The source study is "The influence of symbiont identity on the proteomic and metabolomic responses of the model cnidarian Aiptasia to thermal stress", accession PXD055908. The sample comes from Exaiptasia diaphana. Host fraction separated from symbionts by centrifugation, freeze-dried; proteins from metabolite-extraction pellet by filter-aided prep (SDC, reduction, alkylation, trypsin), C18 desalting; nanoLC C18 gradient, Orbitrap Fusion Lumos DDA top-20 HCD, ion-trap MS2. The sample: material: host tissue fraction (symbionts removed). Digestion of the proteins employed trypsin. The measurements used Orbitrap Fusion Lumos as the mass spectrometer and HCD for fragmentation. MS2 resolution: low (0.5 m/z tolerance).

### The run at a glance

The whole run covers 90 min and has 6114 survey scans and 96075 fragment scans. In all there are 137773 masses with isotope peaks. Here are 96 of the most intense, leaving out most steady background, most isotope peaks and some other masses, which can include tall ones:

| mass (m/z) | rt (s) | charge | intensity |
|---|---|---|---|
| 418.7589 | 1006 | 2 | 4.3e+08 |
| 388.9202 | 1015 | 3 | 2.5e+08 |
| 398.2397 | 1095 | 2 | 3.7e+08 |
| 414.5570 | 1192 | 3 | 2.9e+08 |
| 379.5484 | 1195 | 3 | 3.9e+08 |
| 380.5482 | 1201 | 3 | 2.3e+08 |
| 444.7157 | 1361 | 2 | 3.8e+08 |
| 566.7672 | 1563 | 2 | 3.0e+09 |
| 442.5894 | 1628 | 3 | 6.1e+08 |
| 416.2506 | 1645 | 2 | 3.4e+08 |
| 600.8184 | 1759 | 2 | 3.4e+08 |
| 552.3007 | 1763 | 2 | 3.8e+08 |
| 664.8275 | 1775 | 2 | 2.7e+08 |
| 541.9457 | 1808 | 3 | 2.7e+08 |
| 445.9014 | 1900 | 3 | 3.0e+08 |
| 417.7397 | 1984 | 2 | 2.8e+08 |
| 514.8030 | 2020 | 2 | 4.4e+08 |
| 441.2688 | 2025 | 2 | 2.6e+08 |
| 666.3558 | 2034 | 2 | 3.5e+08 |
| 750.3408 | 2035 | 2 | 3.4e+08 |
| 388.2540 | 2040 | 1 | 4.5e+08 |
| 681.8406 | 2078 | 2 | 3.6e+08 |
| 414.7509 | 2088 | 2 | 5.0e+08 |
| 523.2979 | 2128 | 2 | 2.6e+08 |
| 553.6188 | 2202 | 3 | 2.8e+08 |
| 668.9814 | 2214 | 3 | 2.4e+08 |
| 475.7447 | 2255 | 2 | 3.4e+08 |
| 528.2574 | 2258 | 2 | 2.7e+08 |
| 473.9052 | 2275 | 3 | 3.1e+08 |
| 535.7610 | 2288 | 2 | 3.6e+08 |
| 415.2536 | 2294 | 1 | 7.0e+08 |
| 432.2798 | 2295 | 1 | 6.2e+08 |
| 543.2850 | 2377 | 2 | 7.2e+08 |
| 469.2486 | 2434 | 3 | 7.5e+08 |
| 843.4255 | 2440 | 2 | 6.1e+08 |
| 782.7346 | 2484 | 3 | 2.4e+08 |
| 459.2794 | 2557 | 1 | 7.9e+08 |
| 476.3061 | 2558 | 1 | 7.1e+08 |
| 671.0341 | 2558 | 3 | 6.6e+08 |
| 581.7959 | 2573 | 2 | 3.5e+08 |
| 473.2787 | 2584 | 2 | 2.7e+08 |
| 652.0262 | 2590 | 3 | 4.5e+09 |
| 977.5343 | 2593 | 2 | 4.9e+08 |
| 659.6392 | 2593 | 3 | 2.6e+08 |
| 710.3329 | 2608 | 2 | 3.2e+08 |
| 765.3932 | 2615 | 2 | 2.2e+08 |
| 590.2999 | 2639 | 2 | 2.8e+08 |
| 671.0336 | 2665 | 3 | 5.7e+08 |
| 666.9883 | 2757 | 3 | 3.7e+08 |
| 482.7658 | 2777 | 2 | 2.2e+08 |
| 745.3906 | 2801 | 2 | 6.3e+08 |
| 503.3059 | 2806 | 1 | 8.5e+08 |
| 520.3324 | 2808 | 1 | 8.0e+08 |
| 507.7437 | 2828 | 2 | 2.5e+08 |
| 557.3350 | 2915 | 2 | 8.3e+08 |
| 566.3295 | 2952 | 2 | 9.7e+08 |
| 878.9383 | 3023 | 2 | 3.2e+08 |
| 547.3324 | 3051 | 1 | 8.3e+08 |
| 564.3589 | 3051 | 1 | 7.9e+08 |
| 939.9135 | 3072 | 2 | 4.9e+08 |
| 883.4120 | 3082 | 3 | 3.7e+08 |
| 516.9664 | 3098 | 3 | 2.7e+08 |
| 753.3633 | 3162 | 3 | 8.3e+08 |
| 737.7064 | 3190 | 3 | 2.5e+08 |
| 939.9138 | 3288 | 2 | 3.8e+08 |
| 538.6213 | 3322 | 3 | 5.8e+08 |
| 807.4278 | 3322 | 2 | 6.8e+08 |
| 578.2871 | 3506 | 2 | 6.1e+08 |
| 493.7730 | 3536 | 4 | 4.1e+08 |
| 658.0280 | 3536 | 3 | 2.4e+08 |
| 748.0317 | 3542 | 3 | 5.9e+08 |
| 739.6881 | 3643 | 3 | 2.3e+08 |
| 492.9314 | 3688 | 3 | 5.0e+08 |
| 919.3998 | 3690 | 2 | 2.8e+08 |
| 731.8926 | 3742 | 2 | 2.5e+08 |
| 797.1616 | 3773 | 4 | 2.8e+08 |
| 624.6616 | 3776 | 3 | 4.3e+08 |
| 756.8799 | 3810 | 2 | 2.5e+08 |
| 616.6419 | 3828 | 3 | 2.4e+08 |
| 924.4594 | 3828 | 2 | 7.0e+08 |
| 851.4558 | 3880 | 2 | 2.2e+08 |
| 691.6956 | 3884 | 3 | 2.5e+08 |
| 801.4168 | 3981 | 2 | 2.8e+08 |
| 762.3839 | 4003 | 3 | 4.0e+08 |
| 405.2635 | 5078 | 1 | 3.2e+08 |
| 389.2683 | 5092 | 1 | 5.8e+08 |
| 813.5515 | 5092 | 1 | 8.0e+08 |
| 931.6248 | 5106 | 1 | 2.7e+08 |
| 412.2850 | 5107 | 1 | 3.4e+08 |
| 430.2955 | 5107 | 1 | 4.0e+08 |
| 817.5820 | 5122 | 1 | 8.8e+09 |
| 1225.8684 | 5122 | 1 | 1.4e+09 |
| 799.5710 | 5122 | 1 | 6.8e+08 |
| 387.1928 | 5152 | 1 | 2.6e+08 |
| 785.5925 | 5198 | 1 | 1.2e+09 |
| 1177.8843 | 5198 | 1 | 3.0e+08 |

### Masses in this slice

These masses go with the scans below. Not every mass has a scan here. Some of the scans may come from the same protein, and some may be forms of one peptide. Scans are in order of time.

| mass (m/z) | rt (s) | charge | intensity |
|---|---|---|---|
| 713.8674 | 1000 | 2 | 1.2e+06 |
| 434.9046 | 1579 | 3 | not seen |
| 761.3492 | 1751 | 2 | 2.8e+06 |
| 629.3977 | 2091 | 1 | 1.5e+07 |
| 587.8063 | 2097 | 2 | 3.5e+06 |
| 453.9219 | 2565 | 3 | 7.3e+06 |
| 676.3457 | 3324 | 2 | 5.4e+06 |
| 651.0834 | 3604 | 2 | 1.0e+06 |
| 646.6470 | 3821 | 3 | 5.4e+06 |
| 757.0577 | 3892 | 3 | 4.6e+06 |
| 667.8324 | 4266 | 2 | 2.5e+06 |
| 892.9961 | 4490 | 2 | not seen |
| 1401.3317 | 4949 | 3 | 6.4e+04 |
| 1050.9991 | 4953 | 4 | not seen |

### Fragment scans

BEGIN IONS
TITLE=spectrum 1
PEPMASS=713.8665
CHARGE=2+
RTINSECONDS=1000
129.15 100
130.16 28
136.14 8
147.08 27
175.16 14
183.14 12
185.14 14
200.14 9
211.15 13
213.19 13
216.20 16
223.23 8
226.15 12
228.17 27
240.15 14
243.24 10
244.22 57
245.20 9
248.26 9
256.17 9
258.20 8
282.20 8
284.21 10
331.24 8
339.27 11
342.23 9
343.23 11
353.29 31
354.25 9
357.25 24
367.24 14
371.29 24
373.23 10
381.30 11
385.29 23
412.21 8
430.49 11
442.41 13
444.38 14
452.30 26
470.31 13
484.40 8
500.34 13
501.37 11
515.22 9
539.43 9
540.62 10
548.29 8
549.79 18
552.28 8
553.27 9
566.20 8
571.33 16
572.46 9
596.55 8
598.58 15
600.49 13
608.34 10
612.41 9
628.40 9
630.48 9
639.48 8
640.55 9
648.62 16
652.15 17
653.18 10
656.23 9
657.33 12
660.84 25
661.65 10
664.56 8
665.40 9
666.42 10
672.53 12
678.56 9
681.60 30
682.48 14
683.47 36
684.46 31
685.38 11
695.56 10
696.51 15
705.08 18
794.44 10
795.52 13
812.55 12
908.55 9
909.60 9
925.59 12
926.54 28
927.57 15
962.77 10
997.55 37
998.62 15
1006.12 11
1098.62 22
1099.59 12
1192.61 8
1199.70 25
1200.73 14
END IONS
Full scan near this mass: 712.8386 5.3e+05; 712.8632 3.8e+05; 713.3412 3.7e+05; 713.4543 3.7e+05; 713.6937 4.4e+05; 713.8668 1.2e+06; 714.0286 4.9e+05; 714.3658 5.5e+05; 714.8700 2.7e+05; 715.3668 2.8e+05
Proposed sequence: INTTANQLADHTK
Certainty: 0.99
Competing matches: none in contention
Peak annotations: y1-H2O at 129.15 | y1 at 147.08 | a2 at 200.14 | b2-NH3 at 211.15 | b2 at 228.17 | y2 at 248.26 | y3-H2O at 367.24 | y3 at 385.29 | b4-H2O at 412.21 | b5-NH3 at 484.40 | y4 at 500.34 | b5 at 501.37 | y5 at 571.33 | y11++ at 600.49 | y6-H2O at 666.42 | y6 at 684.46 | y6 isotope at 685.38 | prec-H2O++ at 705.08 | y7-H2O at 794.44 | y7 at 812.55 | y8-H2O at 908.55 | y8 at 926.54 | y9 at 997.55 | y9 isotope at 998.62 | y10 at 1098.62 | y10 isotope at 1099.59 | y11 at 1199.70 | y11 isotope at 1200.73

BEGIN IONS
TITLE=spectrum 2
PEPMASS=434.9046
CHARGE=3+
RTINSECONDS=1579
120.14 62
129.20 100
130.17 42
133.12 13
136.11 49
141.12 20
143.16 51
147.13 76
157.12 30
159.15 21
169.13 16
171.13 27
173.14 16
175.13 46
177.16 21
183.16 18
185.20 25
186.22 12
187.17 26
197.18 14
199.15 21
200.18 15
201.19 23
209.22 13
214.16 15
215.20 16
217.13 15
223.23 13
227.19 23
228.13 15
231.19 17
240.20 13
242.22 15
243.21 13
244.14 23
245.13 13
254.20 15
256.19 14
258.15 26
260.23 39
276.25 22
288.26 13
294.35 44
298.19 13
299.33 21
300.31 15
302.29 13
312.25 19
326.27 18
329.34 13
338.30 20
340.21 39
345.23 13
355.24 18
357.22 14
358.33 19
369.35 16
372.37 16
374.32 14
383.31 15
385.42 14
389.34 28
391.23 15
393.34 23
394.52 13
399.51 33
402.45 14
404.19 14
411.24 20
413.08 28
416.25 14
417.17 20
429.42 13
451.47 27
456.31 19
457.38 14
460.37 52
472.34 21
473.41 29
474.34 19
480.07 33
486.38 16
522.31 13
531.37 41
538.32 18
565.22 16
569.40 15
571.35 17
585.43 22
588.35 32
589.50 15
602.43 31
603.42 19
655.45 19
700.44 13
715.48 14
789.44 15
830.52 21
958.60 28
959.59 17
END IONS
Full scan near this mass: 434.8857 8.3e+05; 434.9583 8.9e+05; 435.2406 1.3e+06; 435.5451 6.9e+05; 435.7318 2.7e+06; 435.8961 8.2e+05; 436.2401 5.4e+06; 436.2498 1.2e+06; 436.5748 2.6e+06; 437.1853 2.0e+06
Proposed sequence: SSGIGADIEAVRK
Certainty: 0.99
Competing matches: none in contention
Peak annotations: y1-H2O at 129.20 | y1 at 147.13 | b2-H2O at 157.12 | b2 at 175.13 | b3-H2O at 214.16 | b4 at 345.23 | y8++ or b10++ at 451.47 | y4-NH3 at 456.31 | y4 at 473.41 | y9++ at 480.07 | y5-NH3 at 585.43 | b7 at 588.35 | b7 isotope at 589.50 | y5 at 602.43 | y6 at 715.48 | y7 or b9 at 830.52 | y9 at 958.60 | y9 isotope at 959.59

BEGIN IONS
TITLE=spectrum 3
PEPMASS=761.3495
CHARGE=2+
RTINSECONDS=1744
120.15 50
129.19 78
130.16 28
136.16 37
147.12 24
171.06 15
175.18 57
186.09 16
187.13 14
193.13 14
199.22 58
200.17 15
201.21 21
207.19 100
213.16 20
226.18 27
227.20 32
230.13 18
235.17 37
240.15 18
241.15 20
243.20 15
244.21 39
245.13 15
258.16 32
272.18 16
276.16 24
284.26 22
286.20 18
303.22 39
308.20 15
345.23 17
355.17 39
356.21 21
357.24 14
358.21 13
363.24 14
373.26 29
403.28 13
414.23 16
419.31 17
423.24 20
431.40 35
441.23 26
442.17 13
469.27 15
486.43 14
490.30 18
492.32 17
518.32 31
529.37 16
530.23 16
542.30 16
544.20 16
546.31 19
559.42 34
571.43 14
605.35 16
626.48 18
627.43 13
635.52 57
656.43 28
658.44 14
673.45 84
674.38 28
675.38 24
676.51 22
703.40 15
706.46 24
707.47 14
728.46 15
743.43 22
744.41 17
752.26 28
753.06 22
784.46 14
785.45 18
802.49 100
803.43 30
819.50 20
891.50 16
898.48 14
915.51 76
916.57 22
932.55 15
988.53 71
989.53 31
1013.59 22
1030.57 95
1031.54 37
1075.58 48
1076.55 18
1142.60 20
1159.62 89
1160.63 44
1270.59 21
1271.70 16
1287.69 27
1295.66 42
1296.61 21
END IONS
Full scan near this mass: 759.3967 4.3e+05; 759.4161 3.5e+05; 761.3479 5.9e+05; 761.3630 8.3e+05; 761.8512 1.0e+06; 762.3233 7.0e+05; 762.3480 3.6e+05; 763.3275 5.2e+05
Proposed sequence: SFQEDLENQQQR
Certainty: 0.99
Competing matches: none in contention
Peak annotations: imm. F at 120.15 | y1 at 175.18 | a2 at 207.19 | b2 at 235.17 | y2-NH3 at 286.20 | y2 at 303.22 | b3-H2O at 345.23 | b3 at 363.24 | y3 at 431.40 | b4 at 492.32 | y4-NH3 at 542.30 | y4 at 559.42 | y5-NH3 at 656.43 | y5 at 673.45 | y5 isotope at 674.38 | b6-NH3 at 703.40 | y6-H2O at 784.46 | y6-NH3 at 785.45 | y6 at 802.49 | y6 isotope at 803.43 | y7-NH3 at 898.48 | y7 at 915.51 | y7 isotope at 916.57 | y8 at 1030.57 | y8 isotope at 1031.54 | y9-NH3 at 1142.60 | y9 at 1159.62 | y9 isotope at 1160.63 | y10-NH3 at 1270.59 | y10-NH3 isotope at 1271.70 | y10 at 1287.69

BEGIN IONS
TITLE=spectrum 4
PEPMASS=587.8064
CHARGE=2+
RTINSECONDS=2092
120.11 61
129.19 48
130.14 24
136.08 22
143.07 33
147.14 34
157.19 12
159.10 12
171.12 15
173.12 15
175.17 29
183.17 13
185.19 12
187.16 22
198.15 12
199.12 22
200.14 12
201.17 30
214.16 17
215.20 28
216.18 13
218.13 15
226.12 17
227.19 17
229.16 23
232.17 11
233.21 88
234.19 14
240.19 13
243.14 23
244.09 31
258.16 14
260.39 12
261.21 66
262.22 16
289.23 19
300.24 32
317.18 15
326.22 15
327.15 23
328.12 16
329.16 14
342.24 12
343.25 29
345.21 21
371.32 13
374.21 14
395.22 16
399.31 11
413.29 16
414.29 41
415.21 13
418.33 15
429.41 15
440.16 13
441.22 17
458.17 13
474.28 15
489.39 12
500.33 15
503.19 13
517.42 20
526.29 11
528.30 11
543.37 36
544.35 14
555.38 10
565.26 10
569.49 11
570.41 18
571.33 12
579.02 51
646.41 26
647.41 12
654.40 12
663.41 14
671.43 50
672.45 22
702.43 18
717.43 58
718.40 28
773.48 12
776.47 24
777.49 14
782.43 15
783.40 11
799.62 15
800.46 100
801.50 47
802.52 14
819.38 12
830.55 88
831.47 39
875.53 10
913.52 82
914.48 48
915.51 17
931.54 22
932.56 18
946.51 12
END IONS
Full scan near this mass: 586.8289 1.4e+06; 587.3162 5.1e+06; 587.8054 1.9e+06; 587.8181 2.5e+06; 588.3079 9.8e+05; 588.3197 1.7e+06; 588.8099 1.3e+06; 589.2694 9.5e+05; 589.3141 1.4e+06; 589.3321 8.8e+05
Proposed sequence: SSGIGADIEAVR
Certainty: 0.90
Competing matches: none in contention
Peak annotations: a2 at 147.14 | b2-H2O or y1-H2O at 157.19 | b2 or y1 at 175.17 | b3-H2O at 214.16 | b3 at 232.17 | a4 at 317.18 | b4-H2O or y3-H2O at 327.15 | b4 or y3 at 345.21 | a5 at 374.21 | y4 at 474.28 | b7-H2O or y5-NH3 at 570.41 | prec-H2O++ at 579.02 | y6 at 702.43 | y7 at 773.48 | y8 at 830.55 | y8 isotope at 831.47

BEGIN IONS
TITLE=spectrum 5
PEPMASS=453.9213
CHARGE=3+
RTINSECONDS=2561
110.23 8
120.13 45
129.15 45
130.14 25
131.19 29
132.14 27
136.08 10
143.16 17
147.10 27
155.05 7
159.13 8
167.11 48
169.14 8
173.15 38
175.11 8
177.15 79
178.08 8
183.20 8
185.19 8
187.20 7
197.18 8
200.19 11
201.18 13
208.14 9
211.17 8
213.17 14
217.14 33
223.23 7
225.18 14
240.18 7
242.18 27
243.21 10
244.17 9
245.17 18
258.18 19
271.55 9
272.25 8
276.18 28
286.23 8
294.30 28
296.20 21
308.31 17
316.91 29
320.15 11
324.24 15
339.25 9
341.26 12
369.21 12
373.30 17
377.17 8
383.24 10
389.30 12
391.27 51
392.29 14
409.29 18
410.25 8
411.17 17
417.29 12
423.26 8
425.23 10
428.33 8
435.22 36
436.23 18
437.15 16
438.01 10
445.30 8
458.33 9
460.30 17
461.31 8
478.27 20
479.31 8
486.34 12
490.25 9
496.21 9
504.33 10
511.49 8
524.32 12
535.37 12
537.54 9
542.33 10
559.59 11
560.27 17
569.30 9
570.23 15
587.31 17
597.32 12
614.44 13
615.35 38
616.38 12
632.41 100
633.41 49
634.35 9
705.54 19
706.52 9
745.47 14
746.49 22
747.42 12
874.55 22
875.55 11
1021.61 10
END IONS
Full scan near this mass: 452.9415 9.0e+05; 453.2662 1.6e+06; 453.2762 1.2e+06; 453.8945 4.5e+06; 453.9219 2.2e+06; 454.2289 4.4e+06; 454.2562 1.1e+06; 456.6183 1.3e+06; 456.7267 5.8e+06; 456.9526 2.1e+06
Proposed sequence: LQPFKLEIDEK
Certainty: 0.99
Competing matches: none in contention
Peak annotations: imm. F at 120.13 | y1-H2O at 129.15 | y1 at 147.10 | y3-H2O++ at 187.20 | b2-NH3 at 225.18 | b2 at 242.18 | y2-H2O at 258.18 | y2 at 276.18 | b3 at 339.25 | y3 at 391.27 | y3 isotope at 392.29 | b4 at 486.34 | y4 at 504.33 | y8++ at 511.49 | b5 at 614.44 | y6 at 746.49 | y6 isotope at 747.42 | y7 at 874.55 | y7 isotope at 875.55 | y8 at 1021.61

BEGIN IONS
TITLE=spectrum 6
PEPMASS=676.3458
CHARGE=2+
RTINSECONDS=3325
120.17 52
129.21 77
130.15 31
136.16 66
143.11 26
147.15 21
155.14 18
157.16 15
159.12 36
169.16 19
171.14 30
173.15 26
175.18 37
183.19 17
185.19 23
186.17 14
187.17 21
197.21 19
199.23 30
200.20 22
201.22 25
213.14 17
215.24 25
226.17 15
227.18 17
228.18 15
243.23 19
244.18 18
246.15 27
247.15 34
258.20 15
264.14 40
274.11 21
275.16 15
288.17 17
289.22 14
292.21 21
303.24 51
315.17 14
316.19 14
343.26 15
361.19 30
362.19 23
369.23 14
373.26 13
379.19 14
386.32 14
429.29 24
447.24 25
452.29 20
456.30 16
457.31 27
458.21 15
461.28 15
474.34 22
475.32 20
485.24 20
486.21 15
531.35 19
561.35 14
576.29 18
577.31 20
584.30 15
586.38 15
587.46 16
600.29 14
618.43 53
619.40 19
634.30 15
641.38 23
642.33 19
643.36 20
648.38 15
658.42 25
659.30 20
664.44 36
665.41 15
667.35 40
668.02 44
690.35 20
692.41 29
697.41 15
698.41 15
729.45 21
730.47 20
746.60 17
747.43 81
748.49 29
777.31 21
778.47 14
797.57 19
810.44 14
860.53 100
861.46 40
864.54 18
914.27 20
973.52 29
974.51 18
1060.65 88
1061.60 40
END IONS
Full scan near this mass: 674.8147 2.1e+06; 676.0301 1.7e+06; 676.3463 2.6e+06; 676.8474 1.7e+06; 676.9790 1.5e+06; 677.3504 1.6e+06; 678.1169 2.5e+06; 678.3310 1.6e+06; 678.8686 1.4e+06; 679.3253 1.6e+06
Proposed sequence: QYSILESLDGAR
Certainty: 0.99
Competing matches: none in contention
Peak annotations: imm. Y at 136.16 | y1-H2O at 157.16 | y1 at 175.18 | y2 at 246.15 | a2 at 264.14 | b2-H2O at 274.11 | b2 at 292.21 | y3 at 303.24 | b3-H2O at 361.19 | b3 at 379.19 | b4-H2O at 474.34 | y5 at 531.35 | b5-H2O at 587.46 | y6 at 618.43 | y6 isotope at 619.40 | prec-H2O++ at 667.35 | y7-H2O at 729.45 | y7 at 747.43 | y7 isotope at 748.49 | y8 at 860.53 | y8 isotope at 861.46 | y9 at 973.52 | y9 isotope at 974.51 | y10 at 1060.65 | y10 isotope at 1061.60

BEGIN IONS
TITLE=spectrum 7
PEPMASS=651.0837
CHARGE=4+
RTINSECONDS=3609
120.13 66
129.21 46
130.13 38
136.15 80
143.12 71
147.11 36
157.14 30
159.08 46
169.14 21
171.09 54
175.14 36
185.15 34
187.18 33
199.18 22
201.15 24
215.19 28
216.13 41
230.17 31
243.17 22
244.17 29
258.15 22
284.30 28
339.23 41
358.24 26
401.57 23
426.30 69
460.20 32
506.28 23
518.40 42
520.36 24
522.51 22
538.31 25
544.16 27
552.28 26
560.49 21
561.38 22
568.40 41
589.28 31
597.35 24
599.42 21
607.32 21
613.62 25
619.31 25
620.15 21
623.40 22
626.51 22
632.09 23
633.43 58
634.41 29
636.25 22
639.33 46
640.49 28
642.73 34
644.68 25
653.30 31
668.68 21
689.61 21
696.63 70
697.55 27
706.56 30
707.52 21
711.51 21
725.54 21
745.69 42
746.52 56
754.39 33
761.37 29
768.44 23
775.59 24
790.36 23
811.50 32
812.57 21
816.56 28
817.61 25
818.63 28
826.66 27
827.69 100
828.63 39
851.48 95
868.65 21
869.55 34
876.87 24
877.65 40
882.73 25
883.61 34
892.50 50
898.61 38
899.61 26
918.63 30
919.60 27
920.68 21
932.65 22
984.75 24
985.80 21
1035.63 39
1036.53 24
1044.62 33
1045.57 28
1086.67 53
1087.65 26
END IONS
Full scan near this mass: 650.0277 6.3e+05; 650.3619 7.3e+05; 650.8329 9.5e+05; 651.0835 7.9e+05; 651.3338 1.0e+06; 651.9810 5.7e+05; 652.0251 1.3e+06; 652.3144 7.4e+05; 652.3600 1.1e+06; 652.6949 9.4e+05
Proposed sequence: LGLEGYSQVYVDQIHSDVHAITR selected as M+1
Certainty: 0.99
Competing matches: none in contention
Peak annotations: imm. Y at 136.15 | a2 at 143.12 | b2 at 171.09 | y1 at 175.14 | b3 at 284.30 | y4 at 460.20 | y14+++ at 552.28 | y5 at 597.35 | b6 at 633.43 | b6 isotope at 634.41 | y11++ at 639.33 | y6 or y12++ at 696.63 | y7 at 811.50 | y7 isotope at 812.57 | y14++ at 827.69 | y8 at 898.61 | y8 isotope at 899.61 | y17++ at 984.75 | y9 at 1035.63 | y9 isotope at 1036.53

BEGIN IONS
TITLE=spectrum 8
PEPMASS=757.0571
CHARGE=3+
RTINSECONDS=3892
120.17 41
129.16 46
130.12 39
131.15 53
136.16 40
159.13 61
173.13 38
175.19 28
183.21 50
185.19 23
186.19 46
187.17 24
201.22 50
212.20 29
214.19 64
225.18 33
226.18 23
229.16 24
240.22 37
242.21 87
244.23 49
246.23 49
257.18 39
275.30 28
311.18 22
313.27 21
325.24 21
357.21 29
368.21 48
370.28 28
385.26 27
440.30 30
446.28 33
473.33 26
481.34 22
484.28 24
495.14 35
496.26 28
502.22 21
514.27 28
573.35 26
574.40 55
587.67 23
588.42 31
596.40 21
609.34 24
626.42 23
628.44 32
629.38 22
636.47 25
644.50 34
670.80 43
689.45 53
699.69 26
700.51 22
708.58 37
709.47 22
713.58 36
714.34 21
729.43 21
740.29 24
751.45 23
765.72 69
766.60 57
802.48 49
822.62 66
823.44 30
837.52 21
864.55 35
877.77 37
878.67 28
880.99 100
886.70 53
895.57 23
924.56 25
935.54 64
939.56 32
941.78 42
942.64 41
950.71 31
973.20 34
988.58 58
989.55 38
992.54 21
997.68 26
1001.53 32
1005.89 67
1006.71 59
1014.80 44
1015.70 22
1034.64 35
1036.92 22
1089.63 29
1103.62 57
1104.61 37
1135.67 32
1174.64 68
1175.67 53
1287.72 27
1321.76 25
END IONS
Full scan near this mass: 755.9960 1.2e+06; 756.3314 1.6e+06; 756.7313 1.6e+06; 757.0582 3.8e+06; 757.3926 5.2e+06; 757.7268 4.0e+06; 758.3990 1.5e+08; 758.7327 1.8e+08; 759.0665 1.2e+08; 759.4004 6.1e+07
Proposed sequence: LQQQQIDQLADWLDKAEAR
Certainty: 0.99
Competing matches: none in contention
Peak annotations: imm. W at 159.13 | y1 at 175.19 | a2 at 214.19 | y2-NH3 at 229.16 | b2 at 242.21 | y2 at 246.23 | y3-H2O at 357.21 | b3 at 370.28 | y4 at 446.28 | b4-NH3 at 481.34 | y5 at 574.40 | b5-NH3 at 609.34 | b5 at 626.42 | y11++ at 644.50 | y6 at 689.45 | y12++ at 708.58 | prec-H2O+++ at 751.45 | y7 at 802.48 | y14++ at 822.62 | b7-NH3 at 837.52 | y15++ at 886.70 | y16++ at 950.71 | y8 at 988.58 | y8 isotope at 989.55 | y17++ at 1014.80 | y9 at 1103.62 | y9 isotope at 1104.61 | y10 at 1174.64 | y10 isotope at 1175.67 | y11 at 1287.72

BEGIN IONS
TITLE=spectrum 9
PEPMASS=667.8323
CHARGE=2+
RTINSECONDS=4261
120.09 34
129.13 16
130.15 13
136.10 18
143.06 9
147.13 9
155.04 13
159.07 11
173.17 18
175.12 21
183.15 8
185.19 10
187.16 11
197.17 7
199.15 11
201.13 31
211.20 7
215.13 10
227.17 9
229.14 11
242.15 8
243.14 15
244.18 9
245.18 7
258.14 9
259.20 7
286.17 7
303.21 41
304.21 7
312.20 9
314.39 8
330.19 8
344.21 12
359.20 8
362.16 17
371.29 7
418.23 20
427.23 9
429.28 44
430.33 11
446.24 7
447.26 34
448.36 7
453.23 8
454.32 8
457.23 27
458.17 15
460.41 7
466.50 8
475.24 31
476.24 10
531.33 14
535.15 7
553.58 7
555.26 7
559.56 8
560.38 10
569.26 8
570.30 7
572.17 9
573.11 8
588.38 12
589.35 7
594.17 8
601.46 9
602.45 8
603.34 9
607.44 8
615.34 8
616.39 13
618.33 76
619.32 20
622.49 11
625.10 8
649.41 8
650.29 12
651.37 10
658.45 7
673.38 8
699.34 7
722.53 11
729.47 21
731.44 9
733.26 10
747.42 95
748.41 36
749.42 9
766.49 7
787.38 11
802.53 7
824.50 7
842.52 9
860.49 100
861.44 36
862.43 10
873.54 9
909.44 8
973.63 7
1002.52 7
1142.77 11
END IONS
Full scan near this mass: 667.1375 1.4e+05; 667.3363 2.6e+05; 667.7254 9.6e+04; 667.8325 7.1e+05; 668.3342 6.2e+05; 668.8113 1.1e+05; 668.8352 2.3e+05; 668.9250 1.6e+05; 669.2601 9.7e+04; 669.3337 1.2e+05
Compared with scan 6, the neutral mass is about 17.03 Da lighter. Shared peaks include scan 6's y1, y3, y5, y6, y7, y8 and y9. Moved by the same mass: that scan's b3 to 362.16.
Proposed sequence: [Gln->pyro-Glu]-QYSILESLDGAR
Certainty: 0.99
Competing matches: none in contention
Peak annotations: imm. Y at 136.10 | y1 at 175.12 | y2-NH3 at 229.14 | b2-NH3 at 258.14 | y3-NH3 at 286.17 | y3 at 303.21 | b3-H2O at 344.21 | b3 at 362.16 | y4 at 418.23 | a4 at 447.26 | b4-H2O at 457.23 | b4 at 475.24 | b4 isotope at 476.24 | y5 at 531.33 | a5 at 560.38 | b5 at 588.38 | y6 at 618.33 | y6 isotope at 619.32 | b6-H2O at 699.34 | y7 at 747.42 | y7 isotope at 748.41 | b7-NH3 at 787.38 | y8 at 860.49 | y8 isotope at 861.44 | y9 at 973.63

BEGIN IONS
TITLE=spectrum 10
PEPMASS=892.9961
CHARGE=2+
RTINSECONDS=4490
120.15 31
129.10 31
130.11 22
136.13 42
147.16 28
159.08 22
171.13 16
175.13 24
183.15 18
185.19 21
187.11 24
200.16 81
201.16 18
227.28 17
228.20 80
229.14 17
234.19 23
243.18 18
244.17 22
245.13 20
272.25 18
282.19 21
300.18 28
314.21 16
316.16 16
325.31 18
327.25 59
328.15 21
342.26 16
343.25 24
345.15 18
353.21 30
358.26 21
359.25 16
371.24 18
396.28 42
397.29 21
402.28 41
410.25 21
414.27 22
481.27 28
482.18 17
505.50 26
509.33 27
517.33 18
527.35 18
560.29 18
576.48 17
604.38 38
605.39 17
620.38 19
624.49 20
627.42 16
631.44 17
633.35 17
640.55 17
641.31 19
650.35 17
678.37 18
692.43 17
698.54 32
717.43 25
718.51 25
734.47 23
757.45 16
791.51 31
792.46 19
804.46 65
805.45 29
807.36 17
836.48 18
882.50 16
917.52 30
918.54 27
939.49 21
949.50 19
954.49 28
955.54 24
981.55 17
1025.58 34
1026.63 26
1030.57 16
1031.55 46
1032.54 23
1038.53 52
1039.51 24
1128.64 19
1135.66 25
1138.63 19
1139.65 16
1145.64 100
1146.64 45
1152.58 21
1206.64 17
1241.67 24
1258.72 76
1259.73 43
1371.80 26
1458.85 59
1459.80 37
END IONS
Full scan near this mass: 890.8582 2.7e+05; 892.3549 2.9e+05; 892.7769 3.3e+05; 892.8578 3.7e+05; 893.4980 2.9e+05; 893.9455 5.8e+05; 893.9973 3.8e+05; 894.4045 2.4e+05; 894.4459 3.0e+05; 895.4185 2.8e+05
Proposed sequence: NLVSILNNLSLSDLNR
Certainty: 0.99
Competing matches: none in contention
Peak annotations: y1 at 175.13 | a2 at 200.16 | b2 at 228.20 | b3 at 327.25 | b4-H2O at 396.28 | y3 at 402.28 | b4 at 414.27 | b5-H2O at 509.33 | y4 at 517.33 | b5 at 527.35 | y5 at 604.38 | y5 isotope at 605.39 | b6 at 640.55 | y6 at 717.43 | y7 at 804.46 | y7 isotope at 805.45 | y8 at 917.52 | b9 at 981.55 | y9 at 1031.55 | y9 isotope at 1032.54 | y10-NH3 at 1128.64 | y10 at 1145.64 | y10 isotope at 1146.64 | y11-NH3 at 1241.67 | y11 at 1258.72 | y11 isotope at 1259.73 | y12 at 1371.80 | y13 at 1458.85 | y13 isotope at 1459.80

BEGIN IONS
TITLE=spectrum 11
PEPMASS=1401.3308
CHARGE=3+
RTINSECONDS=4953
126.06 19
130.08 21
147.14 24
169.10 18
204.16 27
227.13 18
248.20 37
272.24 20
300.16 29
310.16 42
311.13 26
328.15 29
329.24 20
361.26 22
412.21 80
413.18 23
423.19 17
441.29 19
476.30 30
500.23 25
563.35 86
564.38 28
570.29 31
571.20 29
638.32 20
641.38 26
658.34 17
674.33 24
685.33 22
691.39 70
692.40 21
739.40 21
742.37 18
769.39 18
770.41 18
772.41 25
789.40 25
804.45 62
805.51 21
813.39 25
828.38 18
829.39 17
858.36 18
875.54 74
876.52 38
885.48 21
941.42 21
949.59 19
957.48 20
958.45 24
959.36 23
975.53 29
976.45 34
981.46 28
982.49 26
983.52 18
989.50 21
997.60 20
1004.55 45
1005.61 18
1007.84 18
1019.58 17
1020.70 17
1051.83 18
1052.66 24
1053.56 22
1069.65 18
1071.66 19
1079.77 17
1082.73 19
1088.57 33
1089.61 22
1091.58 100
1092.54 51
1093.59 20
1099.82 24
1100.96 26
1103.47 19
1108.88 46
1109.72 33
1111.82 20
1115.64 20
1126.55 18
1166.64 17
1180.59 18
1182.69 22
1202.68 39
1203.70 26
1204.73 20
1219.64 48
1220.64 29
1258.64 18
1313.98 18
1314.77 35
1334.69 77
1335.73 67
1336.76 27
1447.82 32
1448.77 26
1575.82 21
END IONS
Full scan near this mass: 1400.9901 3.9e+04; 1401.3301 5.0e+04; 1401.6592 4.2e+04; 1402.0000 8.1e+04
Proposed sequence: WIAEVNDFLNDQEPAAGDPETLEAQLDQSEALQSDITK selected as M+1
Certainty: 0.95
Competing matches: none in contention
Peak annotations: y1-NH3 at 130.08 | y1 at 147.14 | y2 at 248.20 | a2 at 272.24 | b2 at 300.16 | y3 at 361.26 | y4 at 476.30 | b4 at 500.23 | y5 at 563.35 | y5 isotope at 564.38 | y6-NH3 at 674.33 | y6 at 691.39 | y6 isotope at 692.40 | y7 at 804.45 | y7 isotope at 805.51 | b7 at 828.38 | y8 at 875.54 | y8 isotope at 876.52 | b8-H2O at 957.48 | b8-NH3 at 958.45 | b8 at 975.53 | y9 at 1004.55 | y9 isotope at 1005.61 | b9 at 1088.57 | b9 isotope at 1089.61 | y10 at 1091.58 | y10 isotope at 1092.54 | y20++ at 1108.88 | b10 at 1202.68 | b10 isotope at 1203.70 | y11 at 1219.64 | y11 isotope at 1220.64 | b24++ or y25++ at 1313.98 | y12 at 1334.69 | y12 isotope at 1335.73 | y13 at 1447.82 | y13 isotope at 1448.77 | y14 at 1575.82

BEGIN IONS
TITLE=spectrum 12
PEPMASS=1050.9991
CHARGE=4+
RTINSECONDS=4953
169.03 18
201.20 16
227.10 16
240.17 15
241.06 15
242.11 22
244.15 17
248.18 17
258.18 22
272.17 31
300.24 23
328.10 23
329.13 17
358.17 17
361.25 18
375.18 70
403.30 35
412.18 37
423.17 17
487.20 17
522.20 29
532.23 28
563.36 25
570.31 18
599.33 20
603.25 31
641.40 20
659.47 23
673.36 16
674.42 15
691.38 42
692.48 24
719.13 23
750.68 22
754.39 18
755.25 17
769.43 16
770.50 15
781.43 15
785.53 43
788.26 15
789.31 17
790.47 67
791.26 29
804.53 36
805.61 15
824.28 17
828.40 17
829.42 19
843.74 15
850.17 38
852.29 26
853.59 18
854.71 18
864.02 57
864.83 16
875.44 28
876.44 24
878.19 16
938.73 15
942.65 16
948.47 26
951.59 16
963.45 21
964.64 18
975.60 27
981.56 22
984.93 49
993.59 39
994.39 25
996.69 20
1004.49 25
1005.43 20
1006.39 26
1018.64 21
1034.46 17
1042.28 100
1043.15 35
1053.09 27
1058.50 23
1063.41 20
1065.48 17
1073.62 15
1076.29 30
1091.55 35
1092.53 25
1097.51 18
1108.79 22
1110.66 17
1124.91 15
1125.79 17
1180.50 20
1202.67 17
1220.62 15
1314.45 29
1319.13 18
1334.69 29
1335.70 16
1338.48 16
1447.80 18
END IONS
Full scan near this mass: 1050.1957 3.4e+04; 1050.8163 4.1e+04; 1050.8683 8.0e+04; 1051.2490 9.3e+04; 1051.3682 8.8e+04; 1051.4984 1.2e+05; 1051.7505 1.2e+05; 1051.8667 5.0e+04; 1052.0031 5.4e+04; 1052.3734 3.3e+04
Proposed sequence: WIAEVNDFLNDQEPAAGDPETLEAQLDQSEALQSDITK
Certainty: 0.99
Competing matches: none in contention
Peak annotations: y2 at 248.18 | a2 at 272.17 | b2 at 300.24 | y3 at 361.25 | y5 at 563.36 | b5 at 599.33 | y6-H2O at 673.36 | y6 at 691.38 | y6 isotope at 692.48 | y7 at 804.53 | y7 isotope at 805.61 | b7 at 828.40 | y8 at 875.44 | b18++ at 993.59 | y9 at 1004.49 | b19++ at 1042.28 | y10-H2O at 1073.62 | y10 at 1091.55 | y10 isotope at 1092.53 | y20++ at 1108.79 | y25++ at 1314.45 | y12 at 1334.69 | y12 isotope at 1335.70 | y13 at 1447.80

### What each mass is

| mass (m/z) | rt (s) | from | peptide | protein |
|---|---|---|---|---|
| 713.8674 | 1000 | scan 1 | INTTANQLADHTK | Dystrophin (A0A913WTM4) |
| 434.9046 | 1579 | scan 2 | SSGIGADIEAVRK | Dystrophin (A0A913WTM4) |
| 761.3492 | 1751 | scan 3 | SFQEDLENQQQR | Dystrophin (A0A913WTM4) |
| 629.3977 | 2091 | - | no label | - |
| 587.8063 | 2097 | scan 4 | SSGIGADIEAVR | Dystrophin (A0A913WTM4) |
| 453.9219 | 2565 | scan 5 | LQPFKLEIDEK | Dystrophin (A0A913WTM4) |
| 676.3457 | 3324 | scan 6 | QYSILESLDGAR | Dystrophin (A0A913WTM4) |
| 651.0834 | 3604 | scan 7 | LGLEGYSQVYVDQIHSDVHAITR selected as M+1 | Glycogen debranching enzyme (A0A913Y759) |
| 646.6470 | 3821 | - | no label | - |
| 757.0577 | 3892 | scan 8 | LQQQQIDQLADWLDKAEAR | Dystrophin (A0A913WTM4) |
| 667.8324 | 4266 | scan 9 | [Gln->pyro-Glu]-QYSILESLDGAR | Dystrophin (A0A913WTM4) |
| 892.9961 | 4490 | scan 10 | NLVSILNNLSLSDLNR | Glycogen debranching enzyme (A0A913Y759) |
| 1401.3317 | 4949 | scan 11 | WIAEVNDFLNDQEPAAGDPETLEAQLDQSEALQSDITK selected as M+1 | Dystrophin (A0A913WTM4) |
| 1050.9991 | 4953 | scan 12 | WIAEVNDFLNDQEPAAGDPETLEAQLDQSEALQSDITK | Dystrophin (A0A913WTM4) |

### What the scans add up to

- Scans 1, 2, 3, 4, 5, 6, 8, 9, 11 and 12: 8 peptides of Dystrophin (A0A913WTM4). These scans cover residues 67-85, 89-101, 108-119, 286-296, 327-338, 630-667 and 784-796 of its 820 residues.
- Scans 7 and 10: 2 peptides of Glycogen debranching enzyme (A0A913Y759). These scans cover residues 726-748 and 906-921 of its 1551 residues.